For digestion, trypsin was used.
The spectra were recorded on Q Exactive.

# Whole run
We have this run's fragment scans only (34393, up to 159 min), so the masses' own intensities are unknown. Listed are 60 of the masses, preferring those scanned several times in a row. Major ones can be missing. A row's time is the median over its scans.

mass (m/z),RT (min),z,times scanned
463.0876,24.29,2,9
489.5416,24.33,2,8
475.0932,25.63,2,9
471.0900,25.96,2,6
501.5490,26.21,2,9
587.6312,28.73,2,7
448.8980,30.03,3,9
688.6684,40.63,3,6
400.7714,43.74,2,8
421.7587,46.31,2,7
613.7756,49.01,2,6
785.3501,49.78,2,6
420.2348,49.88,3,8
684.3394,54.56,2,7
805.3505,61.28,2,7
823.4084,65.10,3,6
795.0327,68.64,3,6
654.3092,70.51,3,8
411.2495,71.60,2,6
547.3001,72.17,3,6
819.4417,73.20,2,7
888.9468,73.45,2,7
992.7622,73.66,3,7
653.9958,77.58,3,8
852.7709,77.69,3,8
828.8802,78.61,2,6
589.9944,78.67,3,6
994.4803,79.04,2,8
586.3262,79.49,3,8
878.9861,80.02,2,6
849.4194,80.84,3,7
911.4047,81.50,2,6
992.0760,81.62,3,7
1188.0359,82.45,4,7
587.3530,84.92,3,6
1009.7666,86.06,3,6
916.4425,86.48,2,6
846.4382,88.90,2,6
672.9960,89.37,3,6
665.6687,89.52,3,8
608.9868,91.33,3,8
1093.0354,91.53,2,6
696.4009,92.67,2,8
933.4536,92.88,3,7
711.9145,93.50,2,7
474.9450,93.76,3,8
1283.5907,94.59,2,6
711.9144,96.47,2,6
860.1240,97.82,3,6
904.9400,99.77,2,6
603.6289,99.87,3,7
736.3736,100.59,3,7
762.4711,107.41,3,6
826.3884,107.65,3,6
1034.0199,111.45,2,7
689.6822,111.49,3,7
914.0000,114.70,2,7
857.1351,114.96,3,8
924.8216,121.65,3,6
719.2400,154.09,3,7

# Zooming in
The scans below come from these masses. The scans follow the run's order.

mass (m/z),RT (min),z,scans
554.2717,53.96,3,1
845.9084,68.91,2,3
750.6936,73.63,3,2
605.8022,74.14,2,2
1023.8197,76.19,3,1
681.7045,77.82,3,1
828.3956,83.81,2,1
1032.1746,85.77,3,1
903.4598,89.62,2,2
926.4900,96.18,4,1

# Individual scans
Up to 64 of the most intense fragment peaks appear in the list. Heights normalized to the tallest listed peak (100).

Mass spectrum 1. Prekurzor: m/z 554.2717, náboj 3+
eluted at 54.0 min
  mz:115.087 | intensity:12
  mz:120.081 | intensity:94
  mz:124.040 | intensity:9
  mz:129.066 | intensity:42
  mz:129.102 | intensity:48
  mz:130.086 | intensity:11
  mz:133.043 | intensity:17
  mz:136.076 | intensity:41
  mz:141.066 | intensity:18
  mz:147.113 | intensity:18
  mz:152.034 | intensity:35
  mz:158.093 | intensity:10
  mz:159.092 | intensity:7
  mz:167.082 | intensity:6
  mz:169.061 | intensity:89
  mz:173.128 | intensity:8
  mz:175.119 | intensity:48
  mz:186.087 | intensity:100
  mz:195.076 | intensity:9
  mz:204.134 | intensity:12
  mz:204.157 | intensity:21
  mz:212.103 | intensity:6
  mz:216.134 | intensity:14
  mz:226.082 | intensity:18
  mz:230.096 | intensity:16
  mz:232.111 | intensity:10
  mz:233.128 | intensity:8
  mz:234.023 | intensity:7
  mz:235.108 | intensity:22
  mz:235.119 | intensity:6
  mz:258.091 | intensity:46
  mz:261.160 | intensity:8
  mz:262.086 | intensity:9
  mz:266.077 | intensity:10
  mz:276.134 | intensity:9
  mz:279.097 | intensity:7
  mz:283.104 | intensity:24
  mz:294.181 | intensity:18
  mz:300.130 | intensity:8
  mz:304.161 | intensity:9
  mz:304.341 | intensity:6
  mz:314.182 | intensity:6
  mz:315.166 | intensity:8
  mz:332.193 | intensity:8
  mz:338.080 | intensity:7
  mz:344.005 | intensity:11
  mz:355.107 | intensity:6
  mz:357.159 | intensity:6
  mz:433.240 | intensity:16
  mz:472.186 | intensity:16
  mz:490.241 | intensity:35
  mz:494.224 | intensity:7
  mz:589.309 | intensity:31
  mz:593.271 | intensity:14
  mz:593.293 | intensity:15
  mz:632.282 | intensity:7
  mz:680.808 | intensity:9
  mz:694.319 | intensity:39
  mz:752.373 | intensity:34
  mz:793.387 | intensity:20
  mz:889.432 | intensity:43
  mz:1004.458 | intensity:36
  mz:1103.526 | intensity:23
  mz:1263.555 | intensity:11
Top candidate: SKYDVFQVTC(cam)TQGK
Assignment confidence: confident, 99%
Annotation: 120.081 is immonium F, 129.102 is y1-H2O, 130.086 is y1-NH3, 133.043 is immonium C(cam), 136.076 is immonium Y, 147.113 is y1, 204.134 is y2, 216.134 is b2, 314.182 is y3-H2O, 315.166 is y3-NH3, 332.193 is y3, 433.240 is y4, 494.224 is b4, 593.271 is y5, 593.293 is b5, 694.319 is y6, 793.387 is y7

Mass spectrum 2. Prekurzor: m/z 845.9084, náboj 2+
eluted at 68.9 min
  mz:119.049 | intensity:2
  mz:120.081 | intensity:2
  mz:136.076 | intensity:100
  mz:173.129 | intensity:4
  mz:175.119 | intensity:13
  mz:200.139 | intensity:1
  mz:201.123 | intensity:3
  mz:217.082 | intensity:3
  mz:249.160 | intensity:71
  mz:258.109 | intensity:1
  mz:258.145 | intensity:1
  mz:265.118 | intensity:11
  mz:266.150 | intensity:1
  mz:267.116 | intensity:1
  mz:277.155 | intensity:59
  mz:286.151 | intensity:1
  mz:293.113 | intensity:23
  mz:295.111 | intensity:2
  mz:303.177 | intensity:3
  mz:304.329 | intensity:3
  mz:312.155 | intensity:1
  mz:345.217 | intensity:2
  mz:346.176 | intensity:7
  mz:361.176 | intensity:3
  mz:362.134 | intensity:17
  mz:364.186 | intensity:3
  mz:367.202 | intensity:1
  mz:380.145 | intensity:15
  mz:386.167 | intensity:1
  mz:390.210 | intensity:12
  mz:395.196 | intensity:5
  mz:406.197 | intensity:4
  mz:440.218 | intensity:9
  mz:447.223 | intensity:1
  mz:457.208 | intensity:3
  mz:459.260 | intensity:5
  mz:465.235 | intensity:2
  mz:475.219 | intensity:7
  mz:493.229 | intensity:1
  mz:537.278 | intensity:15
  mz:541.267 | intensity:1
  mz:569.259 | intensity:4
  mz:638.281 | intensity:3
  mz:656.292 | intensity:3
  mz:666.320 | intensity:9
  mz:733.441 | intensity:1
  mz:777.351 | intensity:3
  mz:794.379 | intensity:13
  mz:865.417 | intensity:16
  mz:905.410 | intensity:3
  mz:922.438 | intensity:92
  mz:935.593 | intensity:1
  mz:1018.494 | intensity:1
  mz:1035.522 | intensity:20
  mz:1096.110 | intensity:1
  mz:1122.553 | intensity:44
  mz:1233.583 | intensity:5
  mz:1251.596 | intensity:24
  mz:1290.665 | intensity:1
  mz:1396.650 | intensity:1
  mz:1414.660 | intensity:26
Top candidate: YLYESIGAQEFSQR
Assignment confidence: confident, 99%
Annotation: 120.081 is immonium F, 136.076 is immonium Y, 173.129 is int SI-CO, 175.119 is y1, 201.123 is int SI, 217.082 is int ES, 249.160 is a2, 258.109 is int QE, 258.145 is int SIG, 265.118 is int YE-CO, 277.155 is b2, 286.151 is y2-NH3, 293.113 is int YE, 303.177 is y2, 362.134 is int YES-H2O, 380.145 is int YES, 386.167 is int GAQE, 390.210 is y3, 406.197 is int LYE, 440.218 is b3, 493.229 is int LYES, 537.278 is y4, 541.267 is a4, 569.259 is b4, 638.281 is b5-H2O, 656.292 is b5, 666.320 is y5, 777.351 is y6-NH3, 794.379 is y6, 865.417 is y7, 905.410 is y8-NH3, 922.438 is y8, 1018.494 is y9-NH3, 1035.522 is y9, 1122.553 is y10, 1233.583 is y11-H2O, 1251.596 is y11, 1396.650 is y12-H2O, 1414.660 is y12

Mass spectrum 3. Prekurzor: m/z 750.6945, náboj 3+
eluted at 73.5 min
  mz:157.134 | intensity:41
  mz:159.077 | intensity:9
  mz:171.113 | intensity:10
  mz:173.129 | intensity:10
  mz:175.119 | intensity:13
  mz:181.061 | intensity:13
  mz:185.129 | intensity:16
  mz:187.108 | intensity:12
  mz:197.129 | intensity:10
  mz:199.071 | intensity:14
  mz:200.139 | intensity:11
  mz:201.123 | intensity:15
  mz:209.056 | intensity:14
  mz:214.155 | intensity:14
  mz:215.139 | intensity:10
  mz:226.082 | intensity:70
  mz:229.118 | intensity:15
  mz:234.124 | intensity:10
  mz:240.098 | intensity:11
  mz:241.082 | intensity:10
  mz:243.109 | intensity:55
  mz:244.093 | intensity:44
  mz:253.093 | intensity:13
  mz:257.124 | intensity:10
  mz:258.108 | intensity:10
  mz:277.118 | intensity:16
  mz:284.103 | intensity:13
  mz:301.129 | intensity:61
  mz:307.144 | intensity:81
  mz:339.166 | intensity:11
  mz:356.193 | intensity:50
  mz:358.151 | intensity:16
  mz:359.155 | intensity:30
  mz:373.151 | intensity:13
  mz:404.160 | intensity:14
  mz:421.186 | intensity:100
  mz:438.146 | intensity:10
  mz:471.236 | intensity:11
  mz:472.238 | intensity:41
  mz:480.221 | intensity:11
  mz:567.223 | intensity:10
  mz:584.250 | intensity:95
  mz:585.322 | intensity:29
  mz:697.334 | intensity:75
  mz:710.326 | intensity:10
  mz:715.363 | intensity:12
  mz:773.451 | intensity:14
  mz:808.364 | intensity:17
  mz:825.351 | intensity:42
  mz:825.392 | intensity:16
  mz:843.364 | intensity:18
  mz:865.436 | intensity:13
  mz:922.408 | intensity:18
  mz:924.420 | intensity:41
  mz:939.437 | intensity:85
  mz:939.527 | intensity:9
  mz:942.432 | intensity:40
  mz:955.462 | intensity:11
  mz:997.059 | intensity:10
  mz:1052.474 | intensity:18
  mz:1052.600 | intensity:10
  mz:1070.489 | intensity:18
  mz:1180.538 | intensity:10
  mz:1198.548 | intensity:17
Top candidate: ENFSLHDVQQINQLYNC(cam)K
Assignment confidence: confident, 99%
Annotation: 173.129 is int SL-CO, 201.123 is int SL, 226.082 is b2-H2O, 243.109 is int NQ, 244.093 is b2, 253.093 is int HD, 257.124 is int QQ, 307.144 is y2, 356.193 is int VQQ, 373.151 is b3-H2O, 404.160 is y3-NH3, 421.186 is y3, 438.146 is int YNC(cam), 480.221 is int HDVQ, 567.223 is y4-NH3, 584.250 is y4, 697.334 is y5, 710.326 is b6-H2O, 808.364 is y6-NH3, 825.351 is b7-H2O, 825.392 is y6, 843.364 is b7, 922.408 is y7-NH3, 924.420 is b8-H2O, 939.437 is y7, 942.432 is b8, 1052.474 is b17++, 1070.489 is b9, 1180.538 is b10-H2O, 1198.548 is b10

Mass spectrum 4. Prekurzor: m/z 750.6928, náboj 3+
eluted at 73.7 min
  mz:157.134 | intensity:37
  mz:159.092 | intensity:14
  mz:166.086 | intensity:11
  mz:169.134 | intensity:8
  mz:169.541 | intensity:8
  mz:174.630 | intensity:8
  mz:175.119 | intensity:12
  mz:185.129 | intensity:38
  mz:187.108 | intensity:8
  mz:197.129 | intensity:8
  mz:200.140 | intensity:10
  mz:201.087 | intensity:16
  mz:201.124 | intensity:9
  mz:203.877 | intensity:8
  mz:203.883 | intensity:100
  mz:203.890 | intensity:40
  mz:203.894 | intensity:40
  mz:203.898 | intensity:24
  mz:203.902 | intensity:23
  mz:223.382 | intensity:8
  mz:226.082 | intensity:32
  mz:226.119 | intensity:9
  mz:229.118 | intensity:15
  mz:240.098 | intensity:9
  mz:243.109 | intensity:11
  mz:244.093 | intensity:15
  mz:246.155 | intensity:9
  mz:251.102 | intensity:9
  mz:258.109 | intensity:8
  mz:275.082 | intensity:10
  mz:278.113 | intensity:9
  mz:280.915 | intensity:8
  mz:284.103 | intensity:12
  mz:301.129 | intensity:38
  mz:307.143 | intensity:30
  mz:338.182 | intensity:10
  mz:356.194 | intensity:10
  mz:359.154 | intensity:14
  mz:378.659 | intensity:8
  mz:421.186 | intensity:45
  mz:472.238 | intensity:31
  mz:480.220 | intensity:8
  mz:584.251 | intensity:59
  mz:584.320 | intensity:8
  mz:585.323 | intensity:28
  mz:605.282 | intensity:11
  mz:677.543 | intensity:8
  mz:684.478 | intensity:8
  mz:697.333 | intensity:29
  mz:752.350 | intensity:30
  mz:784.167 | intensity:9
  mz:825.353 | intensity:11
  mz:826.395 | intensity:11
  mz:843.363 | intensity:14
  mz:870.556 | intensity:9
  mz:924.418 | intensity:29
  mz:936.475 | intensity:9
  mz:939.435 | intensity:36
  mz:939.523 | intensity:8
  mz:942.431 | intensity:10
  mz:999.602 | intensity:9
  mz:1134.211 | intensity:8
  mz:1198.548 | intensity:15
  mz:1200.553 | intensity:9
Same precursor as scan 3 and at about the same time. The peaks in common include that scan's b7, b8, b10, y2, y3, y4, y5 and y7.
Top candidate: ENFSLHDVQQINQLYNC(cam)K
Assignment confidence: confident, 99%
Annotation: 226.082 is b2-H2O, 244.093 is b2, 307.143 is y2, 338.182 is int SLH, 356.194 is int VQQ, 421.186 is y3, 480.220 is int HDVQ, 584.251 is y4, 697.333 is y5, 825.353 is b7-H2O, 843.363 is b7, 924.418 is b8-H2O, 939.435 is y7, 942.431 is b8, 1198.548 is b10

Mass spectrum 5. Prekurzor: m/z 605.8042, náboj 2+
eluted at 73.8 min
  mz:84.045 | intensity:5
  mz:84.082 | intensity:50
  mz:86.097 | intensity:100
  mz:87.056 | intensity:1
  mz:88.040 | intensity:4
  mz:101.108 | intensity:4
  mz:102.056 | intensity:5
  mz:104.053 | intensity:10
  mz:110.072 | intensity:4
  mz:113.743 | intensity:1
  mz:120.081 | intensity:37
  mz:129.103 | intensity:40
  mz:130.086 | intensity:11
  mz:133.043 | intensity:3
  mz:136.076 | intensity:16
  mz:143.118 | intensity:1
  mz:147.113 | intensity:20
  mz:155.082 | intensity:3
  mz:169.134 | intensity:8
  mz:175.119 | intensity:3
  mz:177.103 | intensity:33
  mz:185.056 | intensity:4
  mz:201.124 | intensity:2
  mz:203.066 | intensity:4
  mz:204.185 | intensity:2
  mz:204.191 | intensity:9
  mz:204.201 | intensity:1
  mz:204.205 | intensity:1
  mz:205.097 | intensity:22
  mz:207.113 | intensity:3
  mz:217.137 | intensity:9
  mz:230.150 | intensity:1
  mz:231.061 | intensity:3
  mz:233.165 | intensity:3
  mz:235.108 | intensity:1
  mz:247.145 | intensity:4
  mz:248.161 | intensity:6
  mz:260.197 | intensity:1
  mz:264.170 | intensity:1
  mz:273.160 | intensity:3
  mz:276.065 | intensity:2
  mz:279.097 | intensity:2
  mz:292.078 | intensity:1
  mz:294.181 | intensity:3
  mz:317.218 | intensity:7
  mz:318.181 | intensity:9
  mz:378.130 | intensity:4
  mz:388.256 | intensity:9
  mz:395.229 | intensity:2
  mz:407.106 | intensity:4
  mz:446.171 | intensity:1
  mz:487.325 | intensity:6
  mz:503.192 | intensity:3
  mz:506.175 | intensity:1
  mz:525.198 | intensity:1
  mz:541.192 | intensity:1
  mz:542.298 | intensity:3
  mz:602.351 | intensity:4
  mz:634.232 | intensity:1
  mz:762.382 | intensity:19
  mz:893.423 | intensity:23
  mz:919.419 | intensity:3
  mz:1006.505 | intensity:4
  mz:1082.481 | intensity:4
Top candidate: GFIMC(cam)DVAGIK
Assignment confidence: confident, 99%
Annotation: 84.082 is immonium K-NH3, 86.097 is immonium L/I, 88.040 is immonium D, 101.108 is immonium K, 104.053 is immonium M, 120.081 is immonium F, 129.103 is y1-H2O, 130.086 is y1-NH3, 133.043 is immonium C(cam), 147.113 is y1, 177.103 is a2, 205.097 is b2, 260.197 is y2, 276.065 is int C(cam)D, 292.078 is int MC(cam), 317.218 is y3, 318.181 is b3, 388.256 is y4, 407.106 is int MC(cam)D, 446.171 is int C(cam)DVA, 487.325 is y5, 506.175 is int MC(cam)DV, 602.351 is y6, 762.382 is y7, 893.423 is y8, 1006.505 is y9

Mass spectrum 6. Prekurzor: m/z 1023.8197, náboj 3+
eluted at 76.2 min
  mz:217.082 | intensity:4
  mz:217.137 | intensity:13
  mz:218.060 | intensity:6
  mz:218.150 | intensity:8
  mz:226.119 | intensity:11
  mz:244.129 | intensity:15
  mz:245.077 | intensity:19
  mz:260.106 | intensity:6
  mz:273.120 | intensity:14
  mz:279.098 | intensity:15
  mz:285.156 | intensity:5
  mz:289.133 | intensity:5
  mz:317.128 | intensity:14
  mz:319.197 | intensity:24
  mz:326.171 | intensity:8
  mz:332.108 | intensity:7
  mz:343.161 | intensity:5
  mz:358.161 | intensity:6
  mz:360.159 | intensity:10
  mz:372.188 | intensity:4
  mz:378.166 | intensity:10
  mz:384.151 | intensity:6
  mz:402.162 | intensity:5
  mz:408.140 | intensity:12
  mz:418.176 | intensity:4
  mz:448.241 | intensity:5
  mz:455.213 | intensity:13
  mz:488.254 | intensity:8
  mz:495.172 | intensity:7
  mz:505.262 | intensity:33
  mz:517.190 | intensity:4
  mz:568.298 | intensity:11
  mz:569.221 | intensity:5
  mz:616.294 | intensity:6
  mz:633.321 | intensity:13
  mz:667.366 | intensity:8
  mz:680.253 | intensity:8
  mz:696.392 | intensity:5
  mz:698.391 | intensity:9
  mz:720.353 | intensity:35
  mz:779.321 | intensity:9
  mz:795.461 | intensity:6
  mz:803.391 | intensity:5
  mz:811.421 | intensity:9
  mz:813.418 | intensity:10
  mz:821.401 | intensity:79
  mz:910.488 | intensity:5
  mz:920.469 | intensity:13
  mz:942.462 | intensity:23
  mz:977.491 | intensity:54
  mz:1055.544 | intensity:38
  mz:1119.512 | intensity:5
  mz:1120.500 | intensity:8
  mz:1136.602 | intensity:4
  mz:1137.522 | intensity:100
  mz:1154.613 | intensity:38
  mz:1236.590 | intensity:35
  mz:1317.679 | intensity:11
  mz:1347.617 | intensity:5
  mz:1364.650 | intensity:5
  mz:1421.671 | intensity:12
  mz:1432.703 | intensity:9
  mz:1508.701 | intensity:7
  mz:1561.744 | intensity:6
Top candidate: MLDKPIDEIVYDESGQVC(cam)GVTSQGETAK
Assignment confidence: confident, 99%
Annotation: 217.082 is int ES, 217.137 is a2, 218.060 is int C(cam)G, 218.150 is y2, 244.129 is y5-H2O++, 245.077 is int DE, 260.106 is int VC(cam), 273.120 is int SGQ, 279.098 is int YD, 285.156 is int GQV, 317.128 is int VC(cam)G, 319.197 is y3, 326.171 is int PID, 332.108 is int DES, 358.161 is int IDE, 360.159 is b3, 372.188 is int SGQV, 378.166 is int VYD, 402.162 is int ESGQ, 408.140 is int YDE, 418.176 is int C(cam)GVT, 448.241 is y4, 455.213 is int PIDE, 488.254 is b4, 495.172 is int YDES, 505.262 is y5, 568.298 is int PIDEI, 616.294 is y6-NH3, 633.321 is y6, 667.366 is int PIDEIV, 698.391 is b6, 720.353 is y7, 803.391 is y8-H2O, 813.418 is b7, 821.401 is y8, 920.469 is y9, 942.462 is b8, 977.491 is y10, 1055.544 is b9, 1119.512 is y11-H2O, 1120.500 is y11-NH3, 1136.602 is b10-H2O, 1137.522 is y11, 1154.613 is b10, 1236.590 is y12, 1317.679 is b11, 1347.617 is y13-NH3, 1364.650 is y13, 1421.671 is y14, 1432.703 is b12, 1508.701 is y15, 1561.744 is b13

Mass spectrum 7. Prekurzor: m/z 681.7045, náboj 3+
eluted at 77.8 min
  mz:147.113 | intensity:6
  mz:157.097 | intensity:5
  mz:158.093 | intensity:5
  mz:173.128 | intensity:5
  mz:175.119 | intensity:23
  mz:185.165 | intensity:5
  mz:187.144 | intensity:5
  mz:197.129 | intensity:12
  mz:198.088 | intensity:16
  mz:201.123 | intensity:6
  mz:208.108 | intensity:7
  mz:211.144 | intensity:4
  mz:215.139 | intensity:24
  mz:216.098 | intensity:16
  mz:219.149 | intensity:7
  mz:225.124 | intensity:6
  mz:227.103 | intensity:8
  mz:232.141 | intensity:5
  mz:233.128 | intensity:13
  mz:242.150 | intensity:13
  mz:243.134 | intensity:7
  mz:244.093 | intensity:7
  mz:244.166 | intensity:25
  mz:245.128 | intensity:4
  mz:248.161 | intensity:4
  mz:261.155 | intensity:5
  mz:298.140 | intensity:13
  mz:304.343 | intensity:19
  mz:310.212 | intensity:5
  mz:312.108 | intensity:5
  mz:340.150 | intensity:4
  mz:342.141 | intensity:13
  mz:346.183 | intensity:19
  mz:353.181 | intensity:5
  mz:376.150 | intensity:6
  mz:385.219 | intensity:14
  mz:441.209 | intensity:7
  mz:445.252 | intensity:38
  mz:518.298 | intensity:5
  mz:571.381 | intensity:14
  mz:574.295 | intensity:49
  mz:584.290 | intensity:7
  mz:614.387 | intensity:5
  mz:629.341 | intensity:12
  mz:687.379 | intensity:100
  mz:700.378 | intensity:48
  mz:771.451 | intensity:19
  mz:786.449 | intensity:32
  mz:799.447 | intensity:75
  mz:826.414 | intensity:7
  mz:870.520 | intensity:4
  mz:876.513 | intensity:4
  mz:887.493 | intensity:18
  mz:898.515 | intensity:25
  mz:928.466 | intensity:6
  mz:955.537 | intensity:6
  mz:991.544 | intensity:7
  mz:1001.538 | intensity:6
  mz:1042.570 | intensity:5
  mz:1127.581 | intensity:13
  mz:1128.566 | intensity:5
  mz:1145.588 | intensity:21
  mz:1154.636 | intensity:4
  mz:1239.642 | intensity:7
Top candidate: DRIPFAVVGSNTVLEVNGR
Assignment confidence: confident, 99%
Annotation: 157.097 is int VG, 158.093 is y1-NH3, 173.128 is int TV-CO, 175.119 is y1, 198.088 is int NT-H2O, 201.123 is int TV, 211.144 is int IP, 215.139 is int LE-CO, 216.098 is int NT, 225.124 is int LE-H2O, 232.141 is y2, 233.128 is b4-NH3++, 243.134 is int LE, 245.128 is int PF, 346.183 is y3, 385.219 is b3, 445.252 is y4, 574.295 is y5, 629.341 is b5, 687.379 is y6, 700.378 is b6, 771.451 is a7, 786.449 is y7, 799.447 is b7, 870.520 is a8, 887.493 is y8, 898.515 is b8, 955.537 is b9, 1001.538 is y9, 1042.570 is b10, 1127.581 is y11-H2O, 1128.566 is y11-NH3, 1145.588 is y11, 1239.642 is b12-H2O

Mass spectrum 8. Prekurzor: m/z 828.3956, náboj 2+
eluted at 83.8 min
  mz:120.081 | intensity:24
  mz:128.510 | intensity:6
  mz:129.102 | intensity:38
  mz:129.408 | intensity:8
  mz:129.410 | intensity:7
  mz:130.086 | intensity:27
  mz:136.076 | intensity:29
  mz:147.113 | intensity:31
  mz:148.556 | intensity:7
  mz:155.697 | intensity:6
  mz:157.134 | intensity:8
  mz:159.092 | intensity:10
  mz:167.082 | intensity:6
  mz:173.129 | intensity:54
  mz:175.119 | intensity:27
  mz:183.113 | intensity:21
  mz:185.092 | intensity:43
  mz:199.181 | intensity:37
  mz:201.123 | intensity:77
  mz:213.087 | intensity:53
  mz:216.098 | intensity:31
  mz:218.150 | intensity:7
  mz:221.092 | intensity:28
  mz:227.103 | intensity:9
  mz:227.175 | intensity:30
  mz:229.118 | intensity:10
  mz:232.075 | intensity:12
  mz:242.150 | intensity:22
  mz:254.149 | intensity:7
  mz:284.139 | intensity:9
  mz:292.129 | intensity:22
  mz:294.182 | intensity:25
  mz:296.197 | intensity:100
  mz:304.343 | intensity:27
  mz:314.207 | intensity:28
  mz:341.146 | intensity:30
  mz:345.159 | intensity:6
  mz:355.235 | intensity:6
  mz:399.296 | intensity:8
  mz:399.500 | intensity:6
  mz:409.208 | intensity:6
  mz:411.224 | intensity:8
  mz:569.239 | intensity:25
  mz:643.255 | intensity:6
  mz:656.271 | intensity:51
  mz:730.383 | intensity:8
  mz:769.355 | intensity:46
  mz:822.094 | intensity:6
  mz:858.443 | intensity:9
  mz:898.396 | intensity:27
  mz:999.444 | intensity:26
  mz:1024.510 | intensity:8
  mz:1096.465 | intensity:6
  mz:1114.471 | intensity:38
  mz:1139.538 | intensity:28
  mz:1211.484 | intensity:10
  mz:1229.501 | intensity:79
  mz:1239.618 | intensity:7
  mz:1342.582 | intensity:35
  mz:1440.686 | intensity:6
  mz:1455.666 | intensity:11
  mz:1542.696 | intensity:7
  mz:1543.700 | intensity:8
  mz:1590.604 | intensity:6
Top candidate: ISLLDDTELSC(cam)DFK
Assignment confidence: confident, 99%
Annotation: 120.081 is immonium F, 129.102 is y1-H2O, 130.086 is y1-NH3, 147.113 is y1, 173.129 is a2, 183.113 is b2-H2O, 199.181 is int LL-CO, 201.123 is b2, 227.175 is int LL, 229.118 is int LD, 294.182 is y2, 296.197 is b3-H2O, 314.207 is b3, 409.208 is y3, 569.239 is y4, 656.271 is y5, 769.355 is y6, 898.396 is y7, 999.444 is y8, 1096.465 is y9-H2O, 1114.471 is y9, 1211.484 is y10-H2O, 1229.501 is y10, 1342.582 is y11, 1455.666 is y12, 1542.696 is y13, 1543.700 is y13 isotope

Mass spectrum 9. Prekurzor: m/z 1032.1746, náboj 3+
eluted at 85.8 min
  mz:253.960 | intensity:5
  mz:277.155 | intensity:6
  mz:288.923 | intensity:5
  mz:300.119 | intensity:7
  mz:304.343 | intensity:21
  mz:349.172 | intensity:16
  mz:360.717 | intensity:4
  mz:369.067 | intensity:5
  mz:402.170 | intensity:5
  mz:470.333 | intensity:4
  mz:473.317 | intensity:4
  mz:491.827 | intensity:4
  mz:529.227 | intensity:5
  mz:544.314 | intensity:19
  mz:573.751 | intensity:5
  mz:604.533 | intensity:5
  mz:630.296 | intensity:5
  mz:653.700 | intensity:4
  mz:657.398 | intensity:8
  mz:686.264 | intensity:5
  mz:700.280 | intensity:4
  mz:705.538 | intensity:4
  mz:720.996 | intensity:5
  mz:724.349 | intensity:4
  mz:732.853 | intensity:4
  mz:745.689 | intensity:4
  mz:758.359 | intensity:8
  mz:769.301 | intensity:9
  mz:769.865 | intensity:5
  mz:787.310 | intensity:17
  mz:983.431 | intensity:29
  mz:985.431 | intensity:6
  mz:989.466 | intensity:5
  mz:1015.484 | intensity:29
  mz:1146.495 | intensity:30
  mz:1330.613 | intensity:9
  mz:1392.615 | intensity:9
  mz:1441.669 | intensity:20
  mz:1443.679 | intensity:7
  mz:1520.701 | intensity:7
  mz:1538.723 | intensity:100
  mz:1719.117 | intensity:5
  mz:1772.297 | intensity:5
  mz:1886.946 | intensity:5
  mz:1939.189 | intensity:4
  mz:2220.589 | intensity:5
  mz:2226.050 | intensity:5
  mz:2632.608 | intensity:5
Top candidate: SPDEGAETPVYLALLPPNAGSPHGEFVSDK
Assignment confidence: fairly confident, 85%
Could also be: PSDEGAETPVYLALLPPNAGSPHGEFVSDK (doubtful, 5%)
These differ by one swap of neighbours.
Annotation, taking the likeliest candidate: 277.155 is int YL, 300.119 is b3, 349.172 is y3, 544.314 is int PVYLA, 657.398 is int PVYLAL, 686.264 is b7, 724.349 is y6, 769.301 is b8-H2O, 769.865 is y15++, 787.310 is b8, 983.431 is b10, 1015.484 is y9, 1146.495 is b11, 1330.613 is b13, 1441.669 is y14, 1520.701 is y15-H2O, 1538.723 is y15

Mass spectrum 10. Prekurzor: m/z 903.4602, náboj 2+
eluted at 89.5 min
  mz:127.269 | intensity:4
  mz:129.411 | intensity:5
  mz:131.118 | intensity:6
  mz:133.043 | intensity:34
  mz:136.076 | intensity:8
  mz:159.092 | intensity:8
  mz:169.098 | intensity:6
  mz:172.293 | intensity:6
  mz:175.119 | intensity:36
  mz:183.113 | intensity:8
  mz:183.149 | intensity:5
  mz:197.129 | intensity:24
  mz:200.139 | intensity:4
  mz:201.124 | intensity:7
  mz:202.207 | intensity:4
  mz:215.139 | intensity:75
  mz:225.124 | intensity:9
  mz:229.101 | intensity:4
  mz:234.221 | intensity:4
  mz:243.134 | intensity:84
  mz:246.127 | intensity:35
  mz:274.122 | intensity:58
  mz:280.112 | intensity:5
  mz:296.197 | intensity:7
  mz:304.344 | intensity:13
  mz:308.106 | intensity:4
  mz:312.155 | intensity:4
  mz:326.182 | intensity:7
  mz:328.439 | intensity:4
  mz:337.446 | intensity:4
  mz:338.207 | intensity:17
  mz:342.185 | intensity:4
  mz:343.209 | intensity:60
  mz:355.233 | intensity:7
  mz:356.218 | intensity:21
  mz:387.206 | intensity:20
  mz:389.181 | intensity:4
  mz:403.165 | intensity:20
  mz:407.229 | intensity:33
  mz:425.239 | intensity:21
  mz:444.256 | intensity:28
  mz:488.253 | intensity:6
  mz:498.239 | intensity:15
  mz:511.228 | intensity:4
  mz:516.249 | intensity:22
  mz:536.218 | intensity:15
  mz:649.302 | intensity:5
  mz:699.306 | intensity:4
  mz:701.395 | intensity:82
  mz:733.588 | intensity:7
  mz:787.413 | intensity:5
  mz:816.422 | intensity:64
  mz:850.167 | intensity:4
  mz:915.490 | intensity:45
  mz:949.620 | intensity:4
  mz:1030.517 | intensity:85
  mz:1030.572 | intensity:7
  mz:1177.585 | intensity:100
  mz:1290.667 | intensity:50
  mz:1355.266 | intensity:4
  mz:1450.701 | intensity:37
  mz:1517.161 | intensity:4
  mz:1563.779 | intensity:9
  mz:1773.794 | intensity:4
Top candidate: EILC(cam)LFDVDGTVTPAR
Assignment confidence: confident, 99%
Annotation: 133.043 is immonium C(cam), 169.098 is int PA, 175.119 is y1, 183.113 is int TV-H2O, 201.124 is int TV, 215.139 is a2, 225.124 is b2-H2O, 243.134 is b2, 246.127 is int LC(cam)-CO, 274.122 is int LC(cam), 326.182 is y3-NH3, 338.207 is b3-H2O, 343.209 is y3, 356.218 is b3, 387.206 is int ILC(cam), 444.256 is y4, 488.253 is a4, 498.239 is b4-H2O, 516.249 is b4, 536.218 is int C(cam)LFD, 701.395 is y7, 816.422 is y8, 915.490 is y9, 1030.517 is y10, 1177.585 is y11, 1290.667 is y12, 1450.701 is y13, 1563.779 is y14

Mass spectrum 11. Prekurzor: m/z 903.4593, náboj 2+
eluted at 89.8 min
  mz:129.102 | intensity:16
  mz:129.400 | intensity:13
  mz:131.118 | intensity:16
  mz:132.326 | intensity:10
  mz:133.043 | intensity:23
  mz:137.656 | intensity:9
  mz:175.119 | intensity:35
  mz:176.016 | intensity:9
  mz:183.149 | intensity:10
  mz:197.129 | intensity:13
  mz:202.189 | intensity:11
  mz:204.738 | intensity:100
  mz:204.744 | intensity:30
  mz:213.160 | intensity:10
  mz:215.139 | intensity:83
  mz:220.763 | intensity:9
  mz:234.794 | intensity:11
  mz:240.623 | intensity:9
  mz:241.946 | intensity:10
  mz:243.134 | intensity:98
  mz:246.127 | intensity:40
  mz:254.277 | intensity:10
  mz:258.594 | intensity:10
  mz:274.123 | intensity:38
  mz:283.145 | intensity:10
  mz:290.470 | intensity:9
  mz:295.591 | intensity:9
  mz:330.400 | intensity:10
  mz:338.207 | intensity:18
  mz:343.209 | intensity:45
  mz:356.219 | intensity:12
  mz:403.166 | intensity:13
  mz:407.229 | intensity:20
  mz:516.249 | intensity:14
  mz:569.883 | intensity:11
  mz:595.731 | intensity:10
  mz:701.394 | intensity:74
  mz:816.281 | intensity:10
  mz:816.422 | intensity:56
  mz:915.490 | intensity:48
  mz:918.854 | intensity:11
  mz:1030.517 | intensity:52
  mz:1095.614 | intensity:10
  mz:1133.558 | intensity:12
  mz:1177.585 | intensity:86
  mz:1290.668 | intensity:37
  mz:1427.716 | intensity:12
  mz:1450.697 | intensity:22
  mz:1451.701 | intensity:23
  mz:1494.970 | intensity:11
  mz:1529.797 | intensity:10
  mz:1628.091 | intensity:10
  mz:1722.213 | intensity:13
The same precursor as scan 10 and at about the same time. Recurring here: that scan's y3, y7, y8, y9, y10, y11, y12 and y13.
Top candidate: EILC(cam)LFDVDGTVTPAR
Assignment confidence: confident, 99%
Annotation: 133.043 is immonium C(cam), 175.119 is y1, 215.139 is a2, 243.134 is b2, 246.127 is int LC(cam)-CO, 274.123 is int LC(cam), 338.207 is b3-H2O, 343.209 is y3, 356.219 is b3, 516.249 is b4, 701.394 is y7, 816.422 is y8, 915.490 is y9, 1030.517 is y10, 1177.585 is y11, 1290.668 is y12, 1450.697 is y13, 1451.701 is y13 isotope

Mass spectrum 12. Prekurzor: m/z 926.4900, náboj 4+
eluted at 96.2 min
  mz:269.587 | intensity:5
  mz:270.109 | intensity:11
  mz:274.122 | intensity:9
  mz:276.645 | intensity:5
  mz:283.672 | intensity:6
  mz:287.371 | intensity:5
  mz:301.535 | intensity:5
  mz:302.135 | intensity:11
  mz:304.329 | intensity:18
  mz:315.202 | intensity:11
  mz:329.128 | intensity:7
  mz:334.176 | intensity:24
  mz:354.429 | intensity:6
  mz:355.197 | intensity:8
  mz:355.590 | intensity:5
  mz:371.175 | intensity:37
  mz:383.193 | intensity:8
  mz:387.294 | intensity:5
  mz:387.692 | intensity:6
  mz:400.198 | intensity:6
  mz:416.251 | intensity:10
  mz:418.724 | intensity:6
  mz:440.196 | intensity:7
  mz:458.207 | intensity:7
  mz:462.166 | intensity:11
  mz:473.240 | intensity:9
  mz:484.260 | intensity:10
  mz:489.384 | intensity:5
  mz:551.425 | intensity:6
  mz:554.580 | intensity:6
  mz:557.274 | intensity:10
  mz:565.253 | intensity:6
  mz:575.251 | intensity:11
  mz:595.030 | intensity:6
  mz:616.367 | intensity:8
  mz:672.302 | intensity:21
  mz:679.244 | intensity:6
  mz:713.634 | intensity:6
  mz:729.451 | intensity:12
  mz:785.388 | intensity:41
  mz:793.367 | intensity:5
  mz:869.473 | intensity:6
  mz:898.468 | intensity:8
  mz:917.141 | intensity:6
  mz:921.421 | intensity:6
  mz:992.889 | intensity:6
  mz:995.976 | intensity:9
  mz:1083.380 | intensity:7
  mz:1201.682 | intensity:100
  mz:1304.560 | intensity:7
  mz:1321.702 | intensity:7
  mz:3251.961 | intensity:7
Top candidate: IPIC(cam)SVDIPSGWHVEQGNPDGIKPDFLISLTAPK via the M+2 peak
Assignment confidence: tentative, 55%
Annotation: 270.109 is int PDG, 302.135 is int SVD, 315.202 is y3, 355.197 is int IPSG, 371.175 is int PIC(cam), 383.193 is int PDGI, 416.251 is y4, 458.207 is int PIC(cam)S, 462.166 is int C(cam)SVD, 473.240 is int PDFL, 484.260 is b4, 557.274 is int PIC(cam)SV, 565.253 is int PSGWH, 616.367 is y6, 672.302 is int PIC(cam)SVD, 729.451 is y7, 785.388 is b7, 898.468 is b8, 1201.682 is y11

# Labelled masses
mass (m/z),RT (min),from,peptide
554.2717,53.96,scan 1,SKYDVFQVTC(cam)TQGK
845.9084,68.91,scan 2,YLYESIGAQEFSQR
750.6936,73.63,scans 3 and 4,ENFSLHDVQQINQLYNC(cam)K
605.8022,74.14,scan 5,GFIMC(cam)DVAGIK
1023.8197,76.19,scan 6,MLDKPIDEIVYDESGQVC(cam)GVTSQGETAK
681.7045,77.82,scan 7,DRIPFAVVGSNTVLEVNGR
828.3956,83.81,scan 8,ISLLDDTELSC(cam)DFK
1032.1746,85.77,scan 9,SPDEGAETPVYLALLPPNAGSPHGEFVSDK
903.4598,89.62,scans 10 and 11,EILC(cam)LFDVDGTVTPAR
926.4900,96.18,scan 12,IPIC(cam)SVDIPSGWHVEQGNPDGIKPDFLISLTAPK via the M+2 peak (uncertain)